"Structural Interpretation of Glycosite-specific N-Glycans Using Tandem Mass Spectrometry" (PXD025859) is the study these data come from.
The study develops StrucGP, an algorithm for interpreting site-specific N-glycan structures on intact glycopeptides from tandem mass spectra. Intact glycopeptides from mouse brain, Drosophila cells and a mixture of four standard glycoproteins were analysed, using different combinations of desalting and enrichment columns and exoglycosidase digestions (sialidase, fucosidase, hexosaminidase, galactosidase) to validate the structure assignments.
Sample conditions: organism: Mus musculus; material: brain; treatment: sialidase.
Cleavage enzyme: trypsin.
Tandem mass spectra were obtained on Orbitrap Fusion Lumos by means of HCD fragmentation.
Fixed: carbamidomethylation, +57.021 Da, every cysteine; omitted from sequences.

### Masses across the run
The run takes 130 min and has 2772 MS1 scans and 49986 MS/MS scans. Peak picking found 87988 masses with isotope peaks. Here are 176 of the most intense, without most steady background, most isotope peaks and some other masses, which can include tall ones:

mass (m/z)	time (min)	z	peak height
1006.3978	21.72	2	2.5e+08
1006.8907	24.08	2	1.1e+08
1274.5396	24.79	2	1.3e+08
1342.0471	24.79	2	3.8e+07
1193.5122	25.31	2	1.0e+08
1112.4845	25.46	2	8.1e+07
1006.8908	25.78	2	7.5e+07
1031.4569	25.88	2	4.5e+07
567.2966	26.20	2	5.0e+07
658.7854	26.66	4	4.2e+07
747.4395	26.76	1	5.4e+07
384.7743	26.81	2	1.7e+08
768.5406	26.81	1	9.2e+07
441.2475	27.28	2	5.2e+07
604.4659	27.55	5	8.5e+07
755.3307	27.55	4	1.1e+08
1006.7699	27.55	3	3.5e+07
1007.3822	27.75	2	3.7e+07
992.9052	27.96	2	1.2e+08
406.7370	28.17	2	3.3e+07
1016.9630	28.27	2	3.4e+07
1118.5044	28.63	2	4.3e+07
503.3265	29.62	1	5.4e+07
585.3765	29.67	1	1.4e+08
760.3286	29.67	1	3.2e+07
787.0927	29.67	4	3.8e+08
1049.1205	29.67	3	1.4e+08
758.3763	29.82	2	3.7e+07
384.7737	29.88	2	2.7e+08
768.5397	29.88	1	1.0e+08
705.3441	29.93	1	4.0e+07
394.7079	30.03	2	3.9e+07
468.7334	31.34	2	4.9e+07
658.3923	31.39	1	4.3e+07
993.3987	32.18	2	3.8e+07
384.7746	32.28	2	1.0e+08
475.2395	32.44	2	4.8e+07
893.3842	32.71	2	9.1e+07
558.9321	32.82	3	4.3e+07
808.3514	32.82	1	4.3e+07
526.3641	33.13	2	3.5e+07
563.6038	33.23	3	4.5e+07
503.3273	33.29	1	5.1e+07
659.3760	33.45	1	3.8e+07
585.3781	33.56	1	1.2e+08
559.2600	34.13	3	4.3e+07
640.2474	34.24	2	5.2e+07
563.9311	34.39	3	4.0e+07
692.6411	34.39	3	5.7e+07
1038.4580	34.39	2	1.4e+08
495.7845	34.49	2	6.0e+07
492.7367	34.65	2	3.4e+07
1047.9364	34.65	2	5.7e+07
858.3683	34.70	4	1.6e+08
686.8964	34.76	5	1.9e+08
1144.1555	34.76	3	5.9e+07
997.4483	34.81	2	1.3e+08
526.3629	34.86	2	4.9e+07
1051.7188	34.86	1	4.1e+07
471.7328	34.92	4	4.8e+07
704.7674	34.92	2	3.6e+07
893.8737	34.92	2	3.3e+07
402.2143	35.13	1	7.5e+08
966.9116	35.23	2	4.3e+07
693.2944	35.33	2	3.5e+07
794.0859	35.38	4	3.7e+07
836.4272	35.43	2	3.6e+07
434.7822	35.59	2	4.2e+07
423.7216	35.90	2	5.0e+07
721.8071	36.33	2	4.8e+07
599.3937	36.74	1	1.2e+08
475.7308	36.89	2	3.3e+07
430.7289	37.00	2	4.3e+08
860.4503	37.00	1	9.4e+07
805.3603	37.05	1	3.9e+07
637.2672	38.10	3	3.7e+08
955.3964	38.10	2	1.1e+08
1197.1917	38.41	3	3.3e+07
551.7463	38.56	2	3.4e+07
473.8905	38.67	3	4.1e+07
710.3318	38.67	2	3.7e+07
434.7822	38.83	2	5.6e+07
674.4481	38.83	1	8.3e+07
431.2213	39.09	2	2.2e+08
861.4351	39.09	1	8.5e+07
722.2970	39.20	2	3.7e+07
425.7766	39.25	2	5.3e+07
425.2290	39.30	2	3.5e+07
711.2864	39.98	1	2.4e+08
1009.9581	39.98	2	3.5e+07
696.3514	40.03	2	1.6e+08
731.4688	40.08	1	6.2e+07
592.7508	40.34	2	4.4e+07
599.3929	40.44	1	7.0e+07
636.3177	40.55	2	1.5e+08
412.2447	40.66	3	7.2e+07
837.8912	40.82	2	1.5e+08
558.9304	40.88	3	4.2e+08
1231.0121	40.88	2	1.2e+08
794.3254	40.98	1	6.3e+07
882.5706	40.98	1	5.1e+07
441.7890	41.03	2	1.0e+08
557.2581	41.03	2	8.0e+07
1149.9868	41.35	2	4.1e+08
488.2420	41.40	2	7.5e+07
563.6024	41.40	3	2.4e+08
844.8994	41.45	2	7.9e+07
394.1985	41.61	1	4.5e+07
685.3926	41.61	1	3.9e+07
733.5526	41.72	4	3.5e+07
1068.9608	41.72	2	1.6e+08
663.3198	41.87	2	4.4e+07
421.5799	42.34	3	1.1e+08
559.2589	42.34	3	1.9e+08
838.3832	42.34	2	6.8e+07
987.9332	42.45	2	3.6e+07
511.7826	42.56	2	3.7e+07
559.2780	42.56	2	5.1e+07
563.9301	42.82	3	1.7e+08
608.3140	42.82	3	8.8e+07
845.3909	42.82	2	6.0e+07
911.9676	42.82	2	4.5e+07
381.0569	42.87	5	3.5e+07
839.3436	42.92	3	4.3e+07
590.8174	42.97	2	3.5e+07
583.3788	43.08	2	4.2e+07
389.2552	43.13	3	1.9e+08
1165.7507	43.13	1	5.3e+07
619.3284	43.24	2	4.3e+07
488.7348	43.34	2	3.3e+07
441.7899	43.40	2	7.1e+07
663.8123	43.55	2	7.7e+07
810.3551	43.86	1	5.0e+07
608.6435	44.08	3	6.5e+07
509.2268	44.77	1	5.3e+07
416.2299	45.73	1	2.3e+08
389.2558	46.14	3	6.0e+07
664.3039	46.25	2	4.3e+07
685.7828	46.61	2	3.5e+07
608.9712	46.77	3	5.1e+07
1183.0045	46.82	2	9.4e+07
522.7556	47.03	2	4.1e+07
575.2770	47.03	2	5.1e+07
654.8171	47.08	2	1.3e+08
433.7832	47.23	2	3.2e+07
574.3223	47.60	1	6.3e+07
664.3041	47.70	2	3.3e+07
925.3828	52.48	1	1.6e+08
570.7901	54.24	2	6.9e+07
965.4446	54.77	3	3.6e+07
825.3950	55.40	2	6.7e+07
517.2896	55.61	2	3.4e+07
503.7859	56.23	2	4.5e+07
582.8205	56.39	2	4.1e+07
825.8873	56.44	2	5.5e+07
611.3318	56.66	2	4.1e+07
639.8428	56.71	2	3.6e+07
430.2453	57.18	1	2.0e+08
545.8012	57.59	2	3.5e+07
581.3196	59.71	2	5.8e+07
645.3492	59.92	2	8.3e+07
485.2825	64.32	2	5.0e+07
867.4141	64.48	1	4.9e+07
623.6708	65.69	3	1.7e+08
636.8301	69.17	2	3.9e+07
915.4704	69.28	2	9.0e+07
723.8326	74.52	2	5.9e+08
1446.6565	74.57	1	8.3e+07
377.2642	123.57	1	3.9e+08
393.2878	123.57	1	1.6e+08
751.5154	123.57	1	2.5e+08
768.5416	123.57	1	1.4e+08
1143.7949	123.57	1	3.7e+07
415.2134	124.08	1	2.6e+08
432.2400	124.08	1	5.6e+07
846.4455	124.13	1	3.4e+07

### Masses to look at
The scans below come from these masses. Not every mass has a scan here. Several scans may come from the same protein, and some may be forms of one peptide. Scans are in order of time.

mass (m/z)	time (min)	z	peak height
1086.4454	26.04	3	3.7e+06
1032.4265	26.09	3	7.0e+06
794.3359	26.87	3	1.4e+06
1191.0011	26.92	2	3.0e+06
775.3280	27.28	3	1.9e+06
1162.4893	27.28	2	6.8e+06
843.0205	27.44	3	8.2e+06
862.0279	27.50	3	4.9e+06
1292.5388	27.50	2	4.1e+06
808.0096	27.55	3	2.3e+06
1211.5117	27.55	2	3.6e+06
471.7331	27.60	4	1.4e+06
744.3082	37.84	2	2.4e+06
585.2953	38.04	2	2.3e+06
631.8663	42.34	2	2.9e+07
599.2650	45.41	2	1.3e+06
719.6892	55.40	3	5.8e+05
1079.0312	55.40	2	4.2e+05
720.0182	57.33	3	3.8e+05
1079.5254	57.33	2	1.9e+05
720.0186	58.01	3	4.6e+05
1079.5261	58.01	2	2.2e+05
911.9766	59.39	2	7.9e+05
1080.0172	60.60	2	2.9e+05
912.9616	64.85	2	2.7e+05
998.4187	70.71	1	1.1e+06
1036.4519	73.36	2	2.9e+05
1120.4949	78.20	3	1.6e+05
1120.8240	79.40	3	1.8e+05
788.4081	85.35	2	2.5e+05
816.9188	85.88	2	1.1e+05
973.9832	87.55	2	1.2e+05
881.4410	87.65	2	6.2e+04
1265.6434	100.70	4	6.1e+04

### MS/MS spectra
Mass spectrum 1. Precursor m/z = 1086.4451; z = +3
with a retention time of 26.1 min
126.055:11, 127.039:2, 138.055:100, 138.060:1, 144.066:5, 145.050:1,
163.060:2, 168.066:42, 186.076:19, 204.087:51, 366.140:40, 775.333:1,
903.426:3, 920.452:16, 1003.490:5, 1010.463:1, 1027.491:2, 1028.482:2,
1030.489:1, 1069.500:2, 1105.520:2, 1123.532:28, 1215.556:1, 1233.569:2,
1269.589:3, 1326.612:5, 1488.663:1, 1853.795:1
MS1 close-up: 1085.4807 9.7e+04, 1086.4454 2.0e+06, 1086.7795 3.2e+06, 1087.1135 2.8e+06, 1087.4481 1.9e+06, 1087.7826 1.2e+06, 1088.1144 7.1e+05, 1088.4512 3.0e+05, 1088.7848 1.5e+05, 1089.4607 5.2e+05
Rank 1: not identified

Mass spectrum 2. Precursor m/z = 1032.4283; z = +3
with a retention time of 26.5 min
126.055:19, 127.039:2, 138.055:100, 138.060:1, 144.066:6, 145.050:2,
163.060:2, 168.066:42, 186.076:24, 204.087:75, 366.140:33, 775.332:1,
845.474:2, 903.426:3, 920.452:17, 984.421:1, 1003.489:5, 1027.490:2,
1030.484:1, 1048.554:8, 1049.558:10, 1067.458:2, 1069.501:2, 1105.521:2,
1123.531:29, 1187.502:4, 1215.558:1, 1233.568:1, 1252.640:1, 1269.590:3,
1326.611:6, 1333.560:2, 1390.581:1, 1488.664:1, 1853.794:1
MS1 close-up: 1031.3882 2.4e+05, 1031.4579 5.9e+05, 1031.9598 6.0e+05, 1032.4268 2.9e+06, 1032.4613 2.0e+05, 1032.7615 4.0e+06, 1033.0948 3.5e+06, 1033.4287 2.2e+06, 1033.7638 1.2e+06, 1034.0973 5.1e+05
Rank 1: not identified

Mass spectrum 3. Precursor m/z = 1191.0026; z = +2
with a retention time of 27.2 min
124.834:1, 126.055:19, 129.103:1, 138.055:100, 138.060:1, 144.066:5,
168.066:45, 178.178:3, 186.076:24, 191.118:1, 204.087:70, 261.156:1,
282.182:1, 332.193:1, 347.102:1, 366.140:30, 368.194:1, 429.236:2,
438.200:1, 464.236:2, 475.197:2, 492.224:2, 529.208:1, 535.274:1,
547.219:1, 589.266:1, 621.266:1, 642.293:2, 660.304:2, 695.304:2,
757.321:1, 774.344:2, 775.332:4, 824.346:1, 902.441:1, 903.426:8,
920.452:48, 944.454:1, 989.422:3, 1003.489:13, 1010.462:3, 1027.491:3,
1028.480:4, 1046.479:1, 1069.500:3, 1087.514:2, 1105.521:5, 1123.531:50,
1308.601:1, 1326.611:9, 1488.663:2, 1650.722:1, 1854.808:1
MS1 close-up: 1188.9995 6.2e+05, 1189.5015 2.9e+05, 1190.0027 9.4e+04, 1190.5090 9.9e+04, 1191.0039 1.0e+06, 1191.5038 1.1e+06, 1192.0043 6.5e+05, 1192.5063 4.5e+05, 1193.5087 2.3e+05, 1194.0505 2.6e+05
Rank 1: LSVECANK carrying about 1461 Da of N-glycan of unsettled composition
Probability: 90%
Fragment annotation: 129.103 = y1-H2O, 138.055 = oxonium HexNAc fragment, 144.066 = oxonium HexNAc fragment, 168.066 = oxonium HexNAc-2H2O, 186.076 = oxonium HexNAc-H2O, 204.087 = oxonium HexNAc, 261.156 = y2, 282.182 = b3-H2O, 332.193 = y3, 366.140 = oxonium HexHexNAc, 429.236 = b4, 475.197 = y4-NH3, 492.224 = y4, 589.266 = b5, 621.266 = y5, 642.293 = b6-H2O, 660.304 = b6, 757.321 = b7-NH3, 774.344 = b7, 920.452 = Y0, 1123.531 = Y1, 1326.611 = Y2, 1488.663 = Y3, 1650.722 = Y4

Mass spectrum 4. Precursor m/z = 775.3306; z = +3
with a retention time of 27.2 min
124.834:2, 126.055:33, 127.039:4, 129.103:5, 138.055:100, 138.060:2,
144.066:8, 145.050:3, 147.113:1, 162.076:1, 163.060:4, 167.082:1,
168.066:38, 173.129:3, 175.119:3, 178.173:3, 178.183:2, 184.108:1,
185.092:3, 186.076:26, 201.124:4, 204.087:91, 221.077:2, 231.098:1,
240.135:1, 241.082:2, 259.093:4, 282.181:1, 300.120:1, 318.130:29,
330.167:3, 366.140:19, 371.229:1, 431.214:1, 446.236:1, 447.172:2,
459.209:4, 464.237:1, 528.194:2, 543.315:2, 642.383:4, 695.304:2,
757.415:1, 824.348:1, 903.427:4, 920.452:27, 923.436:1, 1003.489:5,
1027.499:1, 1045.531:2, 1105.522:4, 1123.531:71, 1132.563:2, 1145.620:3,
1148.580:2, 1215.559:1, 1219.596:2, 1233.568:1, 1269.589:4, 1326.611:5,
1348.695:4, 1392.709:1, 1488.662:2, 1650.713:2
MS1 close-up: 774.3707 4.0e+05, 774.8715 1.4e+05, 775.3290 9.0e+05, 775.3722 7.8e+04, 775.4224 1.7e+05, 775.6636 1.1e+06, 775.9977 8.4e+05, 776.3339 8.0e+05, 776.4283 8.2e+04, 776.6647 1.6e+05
Rank 1: LSVECANK with an N-glycan of about 1404 Da, composition not settled
Probability: 90%
Fragment annotation: 129.103 = y1-H2O, 138.055 = oxonium HexNAc fragment, 144.066 = oxonium HexNAc fragment, 147.113 = y1, 168.066 = oxonium HexNAc-2H2O, 173.129 = a2, 186.076 = oxonium HexNAc-H2O, 201.124 = b2, 204.087 = oxonium HexNAc, 282.181 = b3-H2O, 366.140 = oxonium HexHexNAc, 528.194 = oxonium Hex2HexNAc, 920.452 = Y0, 1123.531 = Y1, 1269.589 = Y1+Fuc, 1326.611 = Y2, 1488.662 = Y3, 1650.713 = Y4

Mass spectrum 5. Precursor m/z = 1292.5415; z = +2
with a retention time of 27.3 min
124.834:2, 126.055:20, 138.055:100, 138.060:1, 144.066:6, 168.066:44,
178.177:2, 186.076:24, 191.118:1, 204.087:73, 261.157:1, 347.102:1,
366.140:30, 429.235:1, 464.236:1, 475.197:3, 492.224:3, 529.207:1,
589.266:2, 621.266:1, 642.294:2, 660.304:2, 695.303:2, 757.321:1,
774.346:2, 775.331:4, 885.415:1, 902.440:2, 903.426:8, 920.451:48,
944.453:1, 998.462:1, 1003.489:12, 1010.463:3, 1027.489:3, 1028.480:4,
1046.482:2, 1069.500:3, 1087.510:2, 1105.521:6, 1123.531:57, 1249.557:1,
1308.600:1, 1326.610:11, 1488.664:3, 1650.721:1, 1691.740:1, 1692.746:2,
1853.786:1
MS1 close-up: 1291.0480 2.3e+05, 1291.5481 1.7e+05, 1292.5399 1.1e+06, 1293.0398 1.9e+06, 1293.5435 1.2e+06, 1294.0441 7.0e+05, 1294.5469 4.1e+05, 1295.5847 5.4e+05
Rank 1: LSVECAN[+1663.6082]K
Probability: 90%
Fragment annotation: 138.055 = oxonium HexNAc fragment, 144.066 = oxonium HexNAc fragment, 168.066 = oxonium HexNAc-2H2O, 186.076 = oxonium HexNAc-H2O, 204.087 = oxonium HexNAc, 261.157 = y2, 366.140 = oxonium HexHexNAc, 429.235 = b4, 475.197 = y4-NH3, 492.224 = y4, 589.266 = b5, 621.266 = y5, 642.294 = b6-H2O, 660.304 = b6, 757.321 = b7-NH3, 774.346 = b7, 920.451 = Y0, 1123.531 = Y1, 1326.610 = Y2, 1488.664 = Y3, 1650.721 = Y4

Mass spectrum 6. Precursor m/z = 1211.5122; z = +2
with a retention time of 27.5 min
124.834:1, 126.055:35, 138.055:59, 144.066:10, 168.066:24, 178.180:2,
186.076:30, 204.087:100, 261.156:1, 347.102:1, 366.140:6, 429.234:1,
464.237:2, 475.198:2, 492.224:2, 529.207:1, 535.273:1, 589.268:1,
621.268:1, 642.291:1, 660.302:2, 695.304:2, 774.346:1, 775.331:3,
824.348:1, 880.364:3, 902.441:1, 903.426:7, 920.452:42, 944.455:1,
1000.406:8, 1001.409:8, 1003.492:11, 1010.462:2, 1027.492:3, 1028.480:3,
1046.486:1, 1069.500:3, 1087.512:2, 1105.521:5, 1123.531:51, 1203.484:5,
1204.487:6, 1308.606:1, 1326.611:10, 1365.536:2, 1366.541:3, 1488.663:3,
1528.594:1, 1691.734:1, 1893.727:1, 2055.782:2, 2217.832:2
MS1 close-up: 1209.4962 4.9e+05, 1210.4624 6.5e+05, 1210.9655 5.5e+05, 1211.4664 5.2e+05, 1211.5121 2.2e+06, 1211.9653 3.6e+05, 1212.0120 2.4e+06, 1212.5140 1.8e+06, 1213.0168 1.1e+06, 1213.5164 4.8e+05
Rank 1: LSVECAN[+1501.5553]K
Probability: 90%
Fragment annotation: 138.055 = oxonium HexNAc fragment, 144.066 = oxonium HexNAc fragment, 168.066 = oxonium HexNAc-2H2O, 186.076 = oxonium HexNAc-H2O, 204.087 = oxonium HexNAc, 261.156 = y2, 366.140 = oxonium HexHexNAc, 429.234 = b4, 475.198 = y4-NH3, 492.224 = y4, 589.268 = b5, 621.268 = y5, 642.291 = b6-H2O, 660.302 = b6, 774.346 = b7, 920.452 = Y0, 1123.531 = Y1, 1326.611 = Y2, 1488.663 = Y3

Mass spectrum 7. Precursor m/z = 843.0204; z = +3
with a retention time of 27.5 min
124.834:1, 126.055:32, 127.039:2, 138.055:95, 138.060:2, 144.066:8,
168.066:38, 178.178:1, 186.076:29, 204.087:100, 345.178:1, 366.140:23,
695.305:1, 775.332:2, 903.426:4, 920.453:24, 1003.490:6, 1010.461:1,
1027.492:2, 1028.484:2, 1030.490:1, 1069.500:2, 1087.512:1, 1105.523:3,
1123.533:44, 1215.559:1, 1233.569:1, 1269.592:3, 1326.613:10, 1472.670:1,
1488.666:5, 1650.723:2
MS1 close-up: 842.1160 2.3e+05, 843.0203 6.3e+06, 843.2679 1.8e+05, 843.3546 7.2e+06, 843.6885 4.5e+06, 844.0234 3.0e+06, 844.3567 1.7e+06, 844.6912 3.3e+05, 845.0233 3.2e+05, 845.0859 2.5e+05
Rank 1: unidentified

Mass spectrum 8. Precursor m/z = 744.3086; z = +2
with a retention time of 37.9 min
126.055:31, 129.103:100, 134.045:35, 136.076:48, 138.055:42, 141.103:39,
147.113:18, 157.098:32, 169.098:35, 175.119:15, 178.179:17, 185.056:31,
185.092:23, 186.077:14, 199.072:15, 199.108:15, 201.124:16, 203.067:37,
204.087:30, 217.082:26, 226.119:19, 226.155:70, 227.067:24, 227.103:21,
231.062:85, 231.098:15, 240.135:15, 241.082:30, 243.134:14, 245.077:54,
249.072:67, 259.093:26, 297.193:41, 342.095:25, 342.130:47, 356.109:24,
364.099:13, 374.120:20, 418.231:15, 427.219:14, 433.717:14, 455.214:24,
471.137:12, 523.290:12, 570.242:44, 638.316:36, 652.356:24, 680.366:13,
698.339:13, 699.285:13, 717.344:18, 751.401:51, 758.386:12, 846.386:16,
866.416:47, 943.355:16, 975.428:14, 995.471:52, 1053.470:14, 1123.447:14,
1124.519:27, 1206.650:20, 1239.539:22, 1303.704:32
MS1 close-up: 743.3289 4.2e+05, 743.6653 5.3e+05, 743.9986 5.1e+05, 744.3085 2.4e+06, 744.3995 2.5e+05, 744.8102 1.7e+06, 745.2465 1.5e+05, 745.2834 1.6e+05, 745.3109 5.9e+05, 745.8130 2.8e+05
Rank 1: APKPEDIDEEDDD
Probability: 99%
Fragment annotation: 134.045 = y1, 141.103 = a2, 169.098 = b2, 231.062 = y2-H2O, 249.072 = y2, 297.193 = b3, 342.130 = int. PED, 356.109 = int. DEE-H2O, 364.099 = y3, 374.120 = int. DEE, 433.717 = b8^2+, 455.214 = int. PEDI, 523.290 = b5, 570.242 = int. PEDID, 638.316 = b6, 680.366 = int. PKPEDI, 699.285 = int. PEDIDE, 751.401 = b7, 995.471 = b9, 1124.519 = b10, 1239.539 = b11

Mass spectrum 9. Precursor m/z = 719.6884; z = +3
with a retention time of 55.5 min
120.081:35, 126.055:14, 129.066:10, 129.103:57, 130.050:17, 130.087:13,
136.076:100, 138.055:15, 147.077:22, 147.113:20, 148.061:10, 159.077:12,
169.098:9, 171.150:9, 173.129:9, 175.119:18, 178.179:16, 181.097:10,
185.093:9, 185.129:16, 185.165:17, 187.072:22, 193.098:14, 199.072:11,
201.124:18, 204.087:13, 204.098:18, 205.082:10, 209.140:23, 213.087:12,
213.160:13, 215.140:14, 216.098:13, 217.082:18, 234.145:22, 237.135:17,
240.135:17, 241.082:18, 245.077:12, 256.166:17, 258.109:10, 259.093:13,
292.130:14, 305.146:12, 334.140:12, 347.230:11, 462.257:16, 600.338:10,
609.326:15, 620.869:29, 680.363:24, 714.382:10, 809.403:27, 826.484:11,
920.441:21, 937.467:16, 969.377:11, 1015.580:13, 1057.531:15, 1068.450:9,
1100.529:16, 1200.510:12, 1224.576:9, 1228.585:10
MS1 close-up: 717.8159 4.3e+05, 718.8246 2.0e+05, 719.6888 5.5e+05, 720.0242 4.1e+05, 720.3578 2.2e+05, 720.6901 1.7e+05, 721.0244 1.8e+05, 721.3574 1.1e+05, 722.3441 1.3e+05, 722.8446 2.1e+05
Rank 1: KQTIENSQGAYQEAFDISK
Probability: 99%
Fragment annotation: 120.081 = b2-H2O^2+, 129.103 = y1-H2O, 130.087 = y1-NH3, 136.076 = Imm-Y, 147.113 = y1, 234.145 = y2, 240.135 = b2-NH3, 292.130 = int. GAY, 334.140 = int. AFD, 347.230 = y3, 462.257 = y4, 600.338 = b5, 609.326 = y5, 680.363 = y6, 714.382 = b6, 809.403 = y7, 920.441 = y8-NH3, 937.467 = y8, 1057.531 = b10, 1100.529 = y9, 1228.585 = y11

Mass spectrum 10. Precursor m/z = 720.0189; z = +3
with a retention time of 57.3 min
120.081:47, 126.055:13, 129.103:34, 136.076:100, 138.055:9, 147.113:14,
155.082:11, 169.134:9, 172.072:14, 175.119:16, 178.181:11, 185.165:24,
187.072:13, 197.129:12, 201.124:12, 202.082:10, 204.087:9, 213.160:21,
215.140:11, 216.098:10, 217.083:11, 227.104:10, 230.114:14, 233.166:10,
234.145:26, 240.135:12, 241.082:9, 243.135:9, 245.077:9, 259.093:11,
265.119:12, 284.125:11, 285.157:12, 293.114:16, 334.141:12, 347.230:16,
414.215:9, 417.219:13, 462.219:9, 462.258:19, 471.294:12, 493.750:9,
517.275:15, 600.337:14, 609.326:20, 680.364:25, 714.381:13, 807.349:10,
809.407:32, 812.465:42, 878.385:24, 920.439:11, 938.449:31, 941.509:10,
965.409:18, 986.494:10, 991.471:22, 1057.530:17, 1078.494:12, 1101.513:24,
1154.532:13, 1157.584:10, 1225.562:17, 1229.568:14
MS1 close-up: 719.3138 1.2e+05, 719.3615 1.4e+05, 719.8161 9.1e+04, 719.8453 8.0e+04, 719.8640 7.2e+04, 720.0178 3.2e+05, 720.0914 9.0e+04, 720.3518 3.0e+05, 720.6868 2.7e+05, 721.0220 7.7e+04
Relative to scan 9, this peptide measures about 0.99 Da heavier. Shared peaks include that scan's b10, y1, y2, y3, y4, y5, y6 and y7. Moved by the same mass: scan 9's y8 to 938.449, y9 to 1101.513, y11 to 1229.568.
Rank 1: KQTIENSQGAYQ[+0.9840]EAFDISK
Probability: 99%
Fragment annotation: 120.081 = Imm-F, 129.103 = y1-H2O, 136.076 = Imm-Y, 147.113 = y1, 197.129 = int. TI-H2O, 201.124 = int. IS, 202.082 = int. NS, 215.140 = int. TI, 216.098 = int. SQ, 230.114 = int. QT, 234.145 = y2, 240.135 = b2-NH3, 241.082 = int. Q[+0.9840]E-H2O, 243.135 = int. IE, 259.093 = int. Q[+0.9840]E, 265.119 = int. YQ[+0.9840]-CO, 293.114 = int. YQ[+0.9840], 334.141 = int. AFD, 347.230 = y3, 462.258 = y4, 471.294 = b4, 493.750 = b9^2+, 600.337 = b5, 609.326 = y5, 680.364 = y6, 714.381 = b6, 809.407 = y7, 920.439 = y8-H2O, 938.449 = y8, 986.494 = b9, 1057.530 = b10, 1101.513 = y9, 1154.532 = y10-H2O, 1229.568 = y11

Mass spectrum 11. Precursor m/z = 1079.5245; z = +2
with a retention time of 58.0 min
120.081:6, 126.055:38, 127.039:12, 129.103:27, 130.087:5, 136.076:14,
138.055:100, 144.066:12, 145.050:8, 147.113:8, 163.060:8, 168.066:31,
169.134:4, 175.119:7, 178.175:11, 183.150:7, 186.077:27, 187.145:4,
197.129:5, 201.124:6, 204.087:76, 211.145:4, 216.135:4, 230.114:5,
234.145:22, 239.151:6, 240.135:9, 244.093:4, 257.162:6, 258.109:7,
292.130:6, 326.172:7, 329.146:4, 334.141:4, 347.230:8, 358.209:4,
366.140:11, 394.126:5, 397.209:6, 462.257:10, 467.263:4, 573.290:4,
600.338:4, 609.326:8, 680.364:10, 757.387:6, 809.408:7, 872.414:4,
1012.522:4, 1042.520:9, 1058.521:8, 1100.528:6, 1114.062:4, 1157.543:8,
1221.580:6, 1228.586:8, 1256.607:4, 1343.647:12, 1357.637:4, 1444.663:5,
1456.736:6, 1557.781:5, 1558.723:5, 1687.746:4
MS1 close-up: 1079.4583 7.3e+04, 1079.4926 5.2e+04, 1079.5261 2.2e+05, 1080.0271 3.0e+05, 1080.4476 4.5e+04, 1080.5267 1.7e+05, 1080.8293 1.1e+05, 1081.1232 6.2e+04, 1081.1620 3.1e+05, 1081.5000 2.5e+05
The same neutral mass as scan 10, in a different charge state. A modification may sit on another residue here, which would move the fragments between the two sites. Recurring here: scan 10's b5, y1, y2, y3, y4, y5, y6 and y7.
Rank 1: KQTIENSQ[+0.9840]GAYQEAFDISK
Probability: 98%
Fragment annotation: 120.081 = Imm-F, 129.103 = y1-H2O, 130.087 = y1-NH3, 136.076 = Imm-Y, 147.113 = y1, 216.135 = y2-H2O, 234.145 = y2, 239.151 = b2-H2O, 240.135 = b2-NH3, 257.162 = b2, 258.109 = int. Q[+0.9840]GA, 292.130 = int. GAY, 329.146 = int. QEA, 334.141 = int. AFD, 347.230 = y3, 358.209 = b3, 462.257 = y4, 600.338 = b5, 609.326 = y5, 680.364 = y6, 809.408 = y7, 1058.521 = b10, 1100.528 = y9, 1221.580 = b11, 1228.586 = y11, 1357.637 = y12, 1444.663 = y13, 1687.746 = y15

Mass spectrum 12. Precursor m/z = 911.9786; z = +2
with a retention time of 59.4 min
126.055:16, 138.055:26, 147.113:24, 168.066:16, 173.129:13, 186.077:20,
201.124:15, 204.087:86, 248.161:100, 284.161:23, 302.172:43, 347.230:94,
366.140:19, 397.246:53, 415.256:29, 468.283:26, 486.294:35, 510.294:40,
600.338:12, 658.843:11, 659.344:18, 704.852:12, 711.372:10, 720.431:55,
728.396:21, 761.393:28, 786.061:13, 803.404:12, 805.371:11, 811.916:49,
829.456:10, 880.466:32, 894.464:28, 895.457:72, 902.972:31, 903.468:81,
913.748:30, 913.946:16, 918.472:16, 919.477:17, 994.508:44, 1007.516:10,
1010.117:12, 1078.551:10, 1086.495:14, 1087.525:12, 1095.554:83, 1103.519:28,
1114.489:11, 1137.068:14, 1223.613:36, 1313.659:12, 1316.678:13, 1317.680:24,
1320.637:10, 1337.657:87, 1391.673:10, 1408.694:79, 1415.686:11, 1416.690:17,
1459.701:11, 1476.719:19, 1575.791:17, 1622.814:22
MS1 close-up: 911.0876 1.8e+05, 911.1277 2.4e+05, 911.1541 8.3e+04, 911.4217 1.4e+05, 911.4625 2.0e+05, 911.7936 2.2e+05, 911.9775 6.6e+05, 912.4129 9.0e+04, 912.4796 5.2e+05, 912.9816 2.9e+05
Rank 1: SITIANQTNCPLYVTK
Probability: 99%
Fragment annotation: 147.113 = y1, 173.129 = a2, 201.124 = b2, 248.161 = y2, 284.161 = b3-H2O, 302.172 = b3, 347.230 = y3, 397.246 = b4-H2O, 415.256 = b4, 468.283 = b5-H2O, 486.294 = b5, 510.294 = y4, 600.338 = b6, 704.852 = y12^2+, 711.372 = b7-NH3, 720.431 = y6, 728.396 = b7, 761.393 = y13^2+, 803.404 = y14-NH3^2+, 811.916 = y14^2+, 880.466 = y7, 902.972 = precursor-H2O^2+, 903.468 = precursor-NH3^2+, 994.508 = y8, 1086.495 = b10-NH3, 1095.554 = y9, 1103.519 = b10, 1223.613 = y10, 1313.659 = b12, 1320.637 = y11-NH3, 1337.657 = y11, 1391.673 = y12-NH3, 1408.694 = y12, 1459.701 = b13-NH3, 1476.719 = b13, 1575.791 = b14, 1622.814 = y14

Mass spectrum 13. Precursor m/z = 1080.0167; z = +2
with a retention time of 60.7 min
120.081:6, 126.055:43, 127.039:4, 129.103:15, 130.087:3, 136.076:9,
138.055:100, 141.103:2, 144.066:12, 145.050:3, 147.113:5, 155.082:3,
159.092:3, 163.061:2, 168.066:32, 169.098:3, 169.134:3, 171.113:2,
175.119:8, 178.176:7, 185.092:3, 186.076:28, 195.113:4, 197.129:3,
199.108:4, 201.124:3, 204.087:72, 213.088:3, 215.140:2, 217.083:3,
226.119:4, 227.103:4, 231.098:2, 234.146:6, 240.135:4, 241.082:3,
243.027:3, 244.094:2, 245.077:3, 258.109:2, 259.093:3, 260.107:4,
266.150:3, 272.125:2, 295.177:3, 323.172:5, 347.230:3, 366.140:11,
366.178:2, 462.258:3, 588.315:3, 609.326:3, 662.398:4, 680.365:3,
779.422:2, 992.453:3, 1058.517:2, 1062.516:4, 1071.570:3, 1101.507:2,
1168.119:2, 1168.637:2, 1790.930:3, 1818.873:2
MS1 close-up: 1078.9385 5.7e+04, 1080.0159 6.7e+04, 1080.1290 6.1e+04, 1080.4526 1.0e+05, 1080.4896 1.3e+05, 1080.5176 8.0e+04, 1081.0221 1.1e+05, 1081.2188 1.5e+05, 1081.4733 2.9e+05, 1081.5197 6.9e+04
Rank 1: KQTIENSQ[+0.9840]GAYQ[+0.9840]EAFDISK
Probability: 45%
Other candidates: KQ[+0.9840]TIENSQGAYQ[+0.9840]EAFDISK [20%]; KQTIEN[+0.9840]SQGAYQ[+0.9840]EAFDISK [20%]
The site of the modification is ambiguous.
Fragment annotation (best match): 120.081 = Imm-F, 129.103 = y1-H2O, 130.087 = y1-NH3, 136.076 = Imm-Y, 147.113 = y1, 234.146 = y2, 240.135 = b2-NH3, 347.230 = y3, 462.258 = y4, 609.326 = y5, 680.365 = y6, 1058.517 = b10, 1101.507 = y9

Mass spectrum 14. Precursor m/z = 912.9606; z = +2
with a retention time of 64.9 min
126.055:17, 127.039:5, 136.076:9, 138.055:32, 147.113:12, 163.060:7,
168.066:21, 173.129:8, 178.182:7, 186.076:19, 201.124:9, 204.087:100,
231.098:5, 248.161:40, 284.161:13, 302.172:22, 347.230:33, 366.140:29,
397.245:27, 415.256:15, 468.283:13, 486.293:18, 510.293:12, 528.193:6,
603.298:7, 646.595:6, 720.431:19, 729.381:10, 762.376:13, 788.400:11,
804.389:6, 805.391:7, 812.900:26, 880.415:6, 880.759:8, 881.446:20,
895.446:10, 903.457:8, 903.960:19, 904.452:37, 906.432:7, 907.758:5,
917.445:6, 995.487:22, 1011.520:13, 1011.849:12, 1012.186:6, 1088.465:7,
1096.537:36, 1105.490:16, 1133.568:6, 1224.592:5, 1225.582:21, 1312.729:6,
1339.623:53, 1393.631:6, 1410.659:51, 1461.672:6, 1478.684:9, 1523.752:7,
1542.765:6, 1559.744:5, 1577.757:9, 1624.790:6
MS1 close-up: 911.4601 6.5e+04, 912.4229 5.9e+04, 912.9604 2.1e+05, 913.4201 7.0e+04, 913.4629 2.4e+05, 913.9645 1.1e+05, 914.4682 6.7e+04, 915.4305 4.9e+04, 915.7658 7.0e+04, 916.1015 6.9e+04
Relative to scan 12, the neutral mass is about 1.96 Da heavier. The peaks in common include scan 12's b3, b4, b5, y1, y2, y3, y4 and y6. Moved by the same mass: scan 12's b10 to 1105.490, b13 to 1478.684, b14 to 1577.757, y10 to 1225.582, y11 to 1339.623.
Rank 1: SITIANQ[+0.9840]TN[+0.9840]CPLYVTK
Probability: 90%
Other candidates: SITIAN[+0.9840]QTN[+0.9840]CPLYVTK [10%]
The site of the modification is ambiguous.
Fragment annotation (best match): 136.076 = Imm-Y, 147.113 = y1, 173.129 = a2, 201.124 = b2, 231.098 = int. Q[+0.9840]T, 248.161 = y2, 284.161 = b3-H2O, 302.172 = b3, 347.230 = y3, 397.245 = b4-H2O, 415.256 = b4, 468.283 = b5-H2O, 486.293 = b5, 510.293 = y4, 720.431 = y6, 729.381 = b7, 762.376 = y13^2+, 804.389 = y14-NH3^2+, 812.900 = y14^2+, 903.960 = precursor-H2O^2+, 904.452 = precursor-NH3^2+, 995.487 = y8, 1088.465 = b10-NH3, 1096.537 = y9, 1105.490 = b10, 1225.582 = y10, 1339.623 = y11, 1393.631 = y12-NH3, 1410.659 = y12, 1461.672 = b13-NH3, 1478.684 = b13, 1523.752 = y13, 1559.744 = b14-H2O, 1577.757 = b14, 1624.790 = y14

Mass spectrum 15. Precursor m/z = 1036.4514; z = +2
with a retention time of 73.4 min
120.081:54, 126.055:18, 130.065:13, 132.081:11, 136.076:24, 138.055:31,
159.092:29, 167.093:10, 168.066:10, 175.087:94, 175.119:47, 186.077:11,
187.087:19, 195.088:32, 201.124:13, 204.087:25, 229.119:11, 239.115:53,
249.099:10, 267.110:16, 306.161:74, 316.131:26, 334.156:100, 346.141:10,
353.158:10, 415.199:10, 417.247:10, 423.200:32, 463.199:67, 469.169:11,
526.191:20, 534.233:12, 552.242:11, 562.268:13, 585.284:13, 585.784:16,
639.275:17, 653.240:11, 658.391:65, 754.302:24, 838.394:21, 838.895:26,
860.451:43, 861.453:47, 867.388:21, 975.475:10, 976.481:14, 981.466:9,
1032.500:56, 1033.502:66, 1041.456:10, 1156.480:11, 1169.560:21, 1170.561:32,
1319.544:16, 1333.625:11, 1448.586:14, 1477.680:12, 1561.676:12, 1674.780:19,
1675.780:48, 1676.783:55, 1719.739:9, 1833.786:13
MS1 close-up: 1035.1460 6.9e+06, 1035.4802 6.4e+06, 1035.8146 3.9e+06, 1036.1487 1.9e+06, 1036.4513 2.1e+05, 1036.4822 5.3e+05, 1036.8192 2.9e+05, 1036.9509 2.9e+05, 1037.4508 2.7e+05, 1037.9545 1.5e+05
Rank 1: THNSALEYN[+0.9840]IFEGMECR
Probability: 40%
Fragment annotation: 120.081 = Imm-F, 136.076 = Imm-Y, 175.119 = y1, 239.115 = b2, 353.158 = b3, 1041.456 = y8, 1156.480 = y9, 1319.544 = y10, 1448.586 = y11, 1561.676 = y12, 1719.739 = y14, 1833.786 = y15

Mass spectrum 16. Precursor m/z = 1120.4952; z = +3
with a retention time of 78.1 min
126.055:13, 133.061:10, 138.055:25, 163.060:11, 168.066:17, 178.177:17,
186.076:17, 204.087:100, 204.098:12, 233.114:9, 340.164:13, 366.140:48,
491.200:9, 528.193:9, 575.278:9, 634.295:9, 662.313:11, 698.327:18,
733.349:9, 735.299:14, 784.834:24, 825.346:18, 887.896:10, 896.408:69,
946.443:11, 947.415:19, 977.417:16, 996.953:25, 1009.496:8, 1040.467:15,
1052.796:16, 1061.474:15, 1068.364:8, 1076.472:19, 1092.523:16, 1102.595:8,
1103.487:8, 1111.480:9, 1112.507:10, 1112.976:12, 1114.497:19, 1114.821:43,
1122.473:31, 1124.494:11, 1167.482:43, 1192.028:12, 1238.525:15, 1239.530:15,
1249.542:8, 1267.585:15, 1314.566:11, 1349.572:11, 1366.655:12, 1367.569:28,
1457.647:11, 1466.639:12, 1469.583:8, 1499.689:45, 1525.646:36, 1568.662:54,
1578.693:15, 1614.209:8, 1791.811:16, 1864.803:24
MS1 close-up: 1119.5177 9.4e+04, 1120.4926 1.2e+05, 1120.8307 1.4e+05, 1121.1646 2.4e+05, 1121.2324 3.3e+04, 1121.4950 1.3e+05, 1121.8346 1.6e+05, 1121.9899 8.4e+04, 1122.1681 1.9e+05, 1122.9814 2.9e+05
Rank 1: APKPEDIDEEDDDVPDLVENFDEASKNEAN
Probability: 90%
Fragment annotation: 133.061 = y1, 204.098 = y2, 575.278 = y5, 662.313 = y6, 733.349 = y7, 735.299 = b13^2+, 784.834 = b14^2+, 887.896 = y16-NH3^2+, 896.408 = y16^2+, 947.415 = b17^2+, 977.417 = y9, 996.953 = b18^2+, 1061.474 = b19^2+, 1114.497 = precursor-H2O^3+, 1114.821 = precursor-NH3^3+, 1192.028 = b21^2+, 1238.525 = y11, 1239.530 = b11, 1249.542 = b22^2+, 1349.572 = b24^2+, 1367.569 = y12, 1466.639 = y13, 1469.583 = b13, 1568.662 = b14, 1578.693 = b28^2+, 1614.209 = b29^2+, 1791.811 = y16

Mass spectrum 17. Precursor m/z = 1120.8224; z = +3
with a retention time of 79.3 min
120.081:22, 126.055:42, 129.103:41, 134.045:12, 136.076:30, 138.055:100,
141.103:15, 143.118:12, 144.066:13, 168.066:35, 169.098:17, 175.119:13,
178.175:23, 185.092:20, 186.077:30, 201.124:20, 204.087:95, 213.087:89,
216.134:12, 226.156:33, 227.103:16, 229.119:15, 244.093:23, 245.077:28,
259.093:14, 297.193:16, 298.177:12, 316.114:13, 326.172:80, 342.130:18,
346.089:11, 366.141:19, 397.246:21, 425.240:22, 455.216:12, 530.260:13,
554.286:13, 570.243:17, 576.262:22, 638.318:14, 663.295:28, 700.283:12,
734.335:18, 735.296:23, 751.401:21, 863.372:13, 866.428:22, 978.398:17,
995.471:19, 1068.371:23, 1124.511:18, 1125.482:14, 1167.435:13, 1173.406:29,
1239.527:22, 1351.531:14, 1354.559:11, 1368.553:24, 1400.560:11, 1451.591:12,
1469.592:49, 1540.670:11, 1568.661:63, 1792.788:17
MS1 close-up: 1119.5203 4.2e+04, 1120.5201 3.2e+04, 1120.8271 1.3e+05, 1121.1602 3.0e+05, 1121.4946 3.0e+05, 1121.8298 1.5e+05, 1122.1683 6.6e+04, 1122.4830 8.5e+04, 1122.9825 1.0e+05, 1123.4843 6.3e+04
Against scan 16, the neutral mass is about 0.98 Da heavier. The peaks in common include that scan's b11, b13, b13^2+ and b14. Moved by the same mass: that scan's y1 to 134.045, y5 to 576.262, y6 to 663.295, y7 to 734.335, y9 to 978.398.
Rank 1: APKPEDIDEEDDDVPDLVENFDEASKNEAN[+0.9840]
Probability: 85%
Other candidates: APKPEDIDEEDDDVPDLVENFDEASKN[+0.9840]EAN [15%]
The site of the modification is ambiguous.
Fragment annotation (best match): 120.081 = Imm-F, 134.045 = y1, 141.103 = a2, 169.098 = b2, 297.193 = b3, 316.114 = y3-H2O, 326.172 = int. PDL, 342.130 = int. PED, 346.089 = int. DDD, 425.240 = int. VPDL, 455.216 = int. PEDI, 554.286 = int. PDLVE, 570.243 = int. PEDID, 576.262 = y5, 638.318 = b6, 663.295 = y6, 734.335 = y7, 735.296 = b13^2+, 751.401 = b7, 863.372 = y8, 866.428 = b8, 978.398 = y9, 995.471 = b9, 1124.511 = b10, 1125.482 = y10, 1239.527 = b11, 1351.531 = y12-NH3, 1354.559 = b12, 1368.553 = y12, 1451.591 = b13-H2O, 1469.592 = b13, 1540.670 = a14, 1568.661 = b14, 1792.788 = y16

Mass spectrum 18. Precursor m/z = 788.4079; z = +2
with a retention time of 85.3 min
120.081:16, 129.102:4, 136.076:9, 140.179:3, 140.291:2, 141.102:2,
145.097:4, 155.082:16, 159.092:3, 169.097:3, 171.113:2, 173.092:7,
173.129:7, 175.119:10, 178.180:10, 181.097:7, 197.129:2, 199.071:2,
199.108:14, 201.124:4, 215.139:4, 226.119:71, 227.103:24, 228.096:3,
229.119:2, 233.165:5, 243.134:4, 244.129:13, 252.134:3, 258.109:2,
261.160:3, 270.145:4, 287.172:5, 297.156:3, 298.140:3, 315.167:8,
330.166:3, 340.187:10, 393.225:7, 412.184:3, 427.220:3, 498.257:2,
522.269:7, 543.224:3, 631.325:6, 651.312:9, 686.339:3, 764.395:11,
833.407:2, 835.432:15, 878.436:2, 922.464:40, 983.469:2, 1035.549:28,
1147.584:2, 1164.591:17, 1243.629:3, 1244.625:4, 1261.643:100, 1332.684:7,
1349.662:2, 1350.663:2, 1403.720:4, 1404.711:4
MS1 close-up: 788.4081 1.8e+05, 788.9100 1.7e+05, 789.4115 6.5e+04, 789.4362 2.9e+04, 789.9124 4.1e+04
Rank 1: ATAAPELSALEEAFR
Probability: 99%
Fragment annotation: 120.081 = Imm-F, 141.102 = int. AP-CO, 145.097 = a2, 155.082 = b2-H2O, 169.097 = int. AP, 173.092 = b2, 173.129 = int. LS-CO, 175.119 = y1, 199.108 = int. PE-CO, 201.124 = int. LS, 215.139 = int. EL-CO, 226.119 = b3-H2O, 227.103 = int. PE, 243.134 = int. EL, 244.129 = b3, 287.172 = a4, 297.156 = b4-H2O, 298.140 = int. APE, 315.167 = b4, 330.166 = int. ELS, 340.187 = int. PEL, 393.225 = y3, 427.220 = int. PELS, 498.257 = int. PELSA, 522.269 = y4, 631.325 = y11^2+, 651.312 = y5, 764.395 = y6, 835.432 = y7, 922.464 = y8, 1035.549 = y9, 1164.591 = y10, 1243.629 = y11-H2O, 1244.625 = y11-NH3, 1261.643 = y11, 1332.684 = y12, 1403.720 = y13

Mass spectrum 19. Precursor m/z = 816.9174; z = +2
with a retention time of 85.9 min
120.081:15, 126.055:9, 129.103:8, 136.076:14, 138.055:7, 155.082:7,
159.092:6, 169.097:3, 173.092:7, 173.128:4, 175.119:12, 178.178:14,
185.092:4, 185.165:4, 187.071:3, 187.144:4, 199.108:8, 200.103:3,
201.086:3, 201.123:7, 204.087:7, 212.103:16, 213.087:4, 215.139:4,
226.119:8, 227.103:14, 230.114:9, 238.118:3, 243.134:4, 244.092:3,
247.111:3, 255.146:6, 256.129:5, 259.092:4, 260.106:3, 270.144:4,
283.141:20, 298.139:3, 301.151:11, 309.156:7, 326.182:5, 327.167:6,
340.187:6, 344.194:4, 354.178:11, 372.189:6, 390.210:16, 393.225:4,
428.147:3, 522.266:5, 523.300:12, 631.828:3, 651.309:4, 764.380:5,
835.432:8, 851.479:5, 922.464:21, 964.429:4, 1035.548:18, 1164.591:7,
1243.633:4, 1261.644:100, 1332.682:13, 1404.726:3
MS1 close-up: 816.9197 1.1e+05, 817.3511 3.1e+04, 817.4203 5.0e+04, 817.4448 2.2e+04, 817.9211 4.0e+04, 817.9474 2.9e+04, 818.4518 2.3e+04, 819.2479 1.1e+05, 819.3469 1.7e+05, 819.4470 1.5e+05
Compared with scan 18, this peptide measures about 57.02 Da heavier. The peaks in common include that scan's y4, y5, y7, y8, y9, y10, y11 and y12. Shifted by that mass: that scan's b2 to 230.114 (b3 here), b3 to 301.151 (b4 here), b4 to 372.189 (b5 here).
Rank 1: GATAAPELSALEEAFR
Probability: 99%
Fragment annotation: 120.081 = Imm-F, 155.082 = int. AT-H2O, 169.097 = int. AP, 173.092 = int. AT, 173.128 = int. LS-CO, 175.119 = y1, 199.108 = int. PE-CO, 201.086 = int. EA, 201.123 = int. LS, 212.103 = b3-H2O, 215.139 = int. EL-CO, 227.103 = int. PE, 230.114 = b3, 243.134 = int. EL, 259.092 = int. EE, 283.141 = b4-H2O, 298.139 = int. APE, 301.151 = b4, 340.187 = int. PEL, 344.194 = a5, 354.178 = b5-H2O, 372.189 = b5, 393.225 = y3, 522.266 = y4, 651.309 = y5, 835.432 = y7, 922.464 = y8, 1035.548 = y9, 1164.591 = y10, 1243.633 = y11-H2O, 1261.644 = y11, 1332.682 = y12

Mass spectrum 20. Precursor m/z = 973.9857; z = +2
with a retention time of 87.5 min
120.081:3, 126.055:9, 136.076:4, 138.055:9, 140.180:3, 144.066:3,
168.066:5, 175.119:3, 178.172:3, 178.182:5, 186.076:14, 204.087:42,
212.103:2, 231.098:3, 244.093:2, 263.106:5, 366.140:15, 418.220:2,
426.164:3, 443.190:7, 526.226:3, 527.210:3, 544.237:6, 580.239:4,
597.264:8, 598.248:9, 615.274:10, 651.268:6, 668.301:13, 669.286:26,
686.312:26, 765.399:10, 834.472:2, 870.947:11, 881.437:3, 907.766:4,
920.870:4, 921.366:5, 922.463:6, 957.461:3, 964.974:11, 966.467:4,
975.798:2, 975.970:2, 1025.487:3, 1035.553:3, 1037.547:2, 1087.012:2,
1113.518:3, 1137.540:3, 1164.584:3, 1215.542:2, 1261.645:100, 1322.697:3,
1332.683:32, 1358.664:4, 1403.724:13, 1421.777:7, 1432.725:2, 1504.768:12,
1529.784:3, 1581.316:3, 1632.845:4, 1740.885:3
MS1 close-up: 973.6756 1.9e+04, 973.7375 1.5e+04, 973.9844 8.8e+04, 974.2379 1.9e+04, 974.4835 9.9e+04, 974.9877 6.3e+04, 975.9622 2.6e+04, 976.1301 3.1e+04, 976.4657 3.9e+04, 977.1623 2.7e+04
Compared with scan 19, this peptide measures about 314.14 Da heavier. Recurring here: scan 19's y1, y8, y9, y10, y11 and y12. Moved by the same mass: scan 19's b3 to 544.237 (b6 here), b4 to 615.274 (b7 here), b5 to 686.312 (b8 here).
Rank 1: ANEGATAAPELSALEEAFR
Probability: 99%
Fragment annotation: 120.081 = Imm-F, 175.119 = y1, 244.093 = int. NE, 426.164 = b5-NH3, 443.190 = b5, 526.226 = b6-H2O, 527.210 = b6-NH3, 544.237 = b6, 597.264 = b7-H2O, 598.248 = b7-NH3, 615.274 = b7, 668.301 = b8-H2O, 669.286 = b8-NH3, 686.312 = b8, 881.437 = y17^2+, 922.463 = y8, 964.974 = precursor-H2O^2+, 1025.487 = b11, 1035.553 = y9, 1164.584 = y10, 1261.645 = y11, 1332.683 = y12, 1403.724 = y13, 1504.768 = y14

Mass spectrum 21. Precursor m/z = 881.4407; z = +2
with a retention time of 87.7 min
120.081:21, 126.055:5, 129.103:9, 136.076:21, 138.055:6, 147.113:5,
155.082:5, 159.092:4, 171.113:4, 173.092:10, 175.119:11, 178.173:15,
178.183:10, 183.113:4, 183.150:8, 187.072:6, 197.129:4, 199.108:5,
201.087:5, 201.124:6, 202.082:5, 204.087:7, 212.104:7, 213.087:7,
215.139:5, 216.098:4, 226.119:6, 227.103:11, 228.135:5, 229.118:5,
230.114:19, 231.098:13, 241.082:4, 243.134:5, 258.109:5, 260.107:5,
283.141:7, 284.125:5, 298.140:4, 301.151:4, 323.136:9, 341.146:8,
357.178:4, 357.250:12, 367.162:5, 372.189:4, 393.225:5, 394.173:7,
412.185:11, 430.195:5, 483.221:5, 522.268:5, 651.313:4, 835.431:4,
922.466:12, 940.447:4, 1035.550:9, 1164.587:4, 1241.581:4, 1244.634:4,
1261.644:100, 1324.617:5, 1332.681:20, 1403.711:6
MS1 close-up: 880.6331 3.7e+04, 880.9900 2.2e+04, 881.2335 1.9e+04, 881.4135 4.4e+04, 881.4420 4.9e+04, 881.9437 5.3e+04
Compared with scan 19, the neutral mass is about 129.05 Da heavier. The peaks in common include scan 19's y4, y5, y7, y8, y9, y10, y11 and y12. Moved by the same mass: scan 19's b4 to 430.195 (b5 here).
Rank 1: EGATAAPELSALEEAFR
Probability: 99%
Fragment annotation: 120.081 = Imm-F, 155.082 = int. AT-H2O, 173.092 = int. AT, 175.119 = y1, 183.113 = int. LS-H2O, 187.072 = b2, 199.108 = int. PE-CO, 201.087 = int. EA, 201.124 = int. LS, 215.139 = int. EL-CO, 227.103 = int. PE, 230.114 = a3, 243.134 = int. EL, 258.109 = b3, 298.140 = int. APE, 301.151 = int. GATA, 341.146 = b4-H2O, 393.225 = y3, 412.185 = b5-H2O, 430.195 = b5, 483.221 = b6-H2O, 522.268 = y4, 651.313 = y5, 835.431 = y7, 922.466 = y8, 1035.550 = y9, 1164.587 = y10, 1261.644 = y11, 1332.681 = y12, 1403.711 = y13

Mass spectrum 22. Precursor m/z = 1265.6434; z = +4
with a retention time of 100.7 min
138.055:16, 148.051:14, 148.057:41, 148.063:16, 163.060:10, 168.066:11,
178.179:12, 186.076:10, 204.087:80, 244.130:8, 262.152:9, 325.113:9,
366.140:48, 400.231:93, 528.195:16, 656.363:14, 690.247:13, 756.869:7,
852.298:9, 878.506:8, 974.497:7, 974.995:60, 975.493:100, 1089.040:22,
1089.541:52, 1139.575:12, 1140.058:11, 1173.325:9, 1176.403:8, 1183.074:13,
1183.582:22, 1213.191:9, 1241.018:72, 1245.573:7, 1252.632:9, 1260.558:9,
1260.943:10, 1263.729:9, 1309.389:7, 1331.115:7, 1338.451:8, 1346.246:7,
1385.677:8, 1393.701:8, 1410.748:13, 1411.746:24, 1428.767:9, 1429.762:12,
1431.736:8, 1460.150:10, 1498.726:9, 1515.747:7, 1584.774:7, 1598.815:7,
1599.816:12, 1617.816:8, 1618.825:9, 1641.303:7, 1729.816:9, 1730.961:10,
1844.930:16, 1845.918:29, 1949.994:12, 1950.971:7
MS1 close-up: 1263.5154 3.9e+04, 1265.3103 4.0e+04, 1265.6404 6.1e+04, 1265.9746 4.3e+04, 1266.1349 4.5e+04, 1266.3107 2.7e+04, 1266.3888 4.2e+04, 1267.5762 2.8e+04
Rank 1: not identified

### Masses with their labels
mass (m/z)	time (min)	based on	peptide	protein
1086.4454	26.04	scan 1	no label	-
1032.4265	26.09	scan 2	no label	-
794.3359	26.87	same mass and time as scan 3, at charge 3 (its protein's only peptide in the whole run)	LSVECANK carrying about 1461 Da of N-glycan of unsettled composition	Syp (rests on one peptide)
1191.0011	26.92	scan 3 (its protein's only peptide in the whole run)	LSVECANK, glycosylated (about 1461 Da of glycan, composition uncertain)	Syp (rests on one peptide)
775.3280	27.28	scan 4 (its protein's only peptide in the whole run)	LSVECANK with an N-glycan of about 1404 Da, composition not settled	Syp (rests on one peptide)
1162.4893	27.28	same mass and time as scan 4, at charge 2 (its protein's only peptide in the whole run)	LSVECANK, glycosylated (about 1404 Da of glycan, composition uncertain)	Syp (rests on one peptide)
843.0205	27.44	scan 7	no label	-
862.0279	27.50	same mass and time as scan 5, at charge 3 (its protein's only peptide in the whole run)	LSVECAN[+1663.6082]K	Syp (rests on one peptide)
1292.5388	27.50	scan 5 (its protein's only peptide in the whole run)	LSVECAN[+1663.6082]K	Syp (rests on one peptide)
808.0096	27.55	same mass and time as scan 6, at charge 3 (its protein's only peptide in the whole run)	LSVECAN[+1501.5553]K	Syp (rests on one peptide)
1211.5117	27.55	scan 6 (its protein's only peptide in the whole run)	LSVECAN[+1501.5553]K	Syp (rests on one peptide)
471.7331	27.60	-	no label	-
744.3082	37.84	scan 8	APKPEDIDEEDDD	Btf3l4
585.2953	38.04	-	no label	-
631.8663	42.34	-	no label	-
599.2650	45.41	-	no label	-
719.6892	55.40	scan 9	KQTIENSQGAYQEAFDISK	Ywhaq
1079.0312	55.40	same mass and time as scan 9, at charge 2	KQTIENSQGAYQEAFDISK	Ywhaq
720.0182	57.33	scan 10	KQTIENSQGAYQ[+0.9840]EAFDISK	Ywhaq
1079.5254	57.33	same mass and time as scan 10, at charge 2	KQTIENSQGAYQ[+0.9840]EAFDISK	Ywhaq
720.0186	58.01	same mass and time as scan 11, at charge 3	KQTIENSQ[+0.9840]GAYQEAFDISK	Ywhaq
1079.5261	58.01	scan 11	KQTIENSQ[+0.9840]GAYQEAFDISK	Ywhaq
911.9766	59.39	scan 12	SITIANQTNCPLYVTK	Dpysl2
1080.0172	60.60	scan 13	KQTIENSQ[+0.9840]GAYQ[+0.9840]EAFDISK (site uncertain)	Ywhaq
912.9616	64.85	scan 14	SITIANQ[+0.9840]TN[+0.9840]CPLYVTK (site uncertain)	Dpysl2
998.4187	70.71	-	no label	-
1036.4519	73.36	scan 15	THNSALEYN[+0.9840]IFEGMECR (only a guess)	Dpysl2, if the peptide is right
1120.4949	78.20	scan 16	APKPEDIDEEDDDVPDLVENFDEASKNEAN	Btf3l4
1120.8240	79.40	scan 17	APKPEDIDEEDDDVPDLVENFDEASKNEAN[+0.9840] (site uncertain)	Btf3l4
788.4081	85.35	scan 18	ATAAPELSALEEAFR	Tppp
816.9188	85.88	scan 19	GATAAPELSALEEAFR	Tppp
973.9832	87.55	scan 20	ANEGATAAPELSALEEAFR	Tppp
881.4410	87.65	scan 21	EGATAAPELSALEEAFR	Tppp
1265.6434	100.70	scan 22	no label	-

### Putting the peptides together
- Scans 8, 16 and 17: 2 peptides of Transcription factor BTF3 homolog 4 (Btf3l4, Q9CQH7). These scans cover residues 129-158 of its 158 residues.
- Scans 18, 19, 20 and 21: 4 peptides of Tubulin polymerization-promoting protein (Tppp, Q7TQD2). These scans cover residues 37-55 of its 218 residues.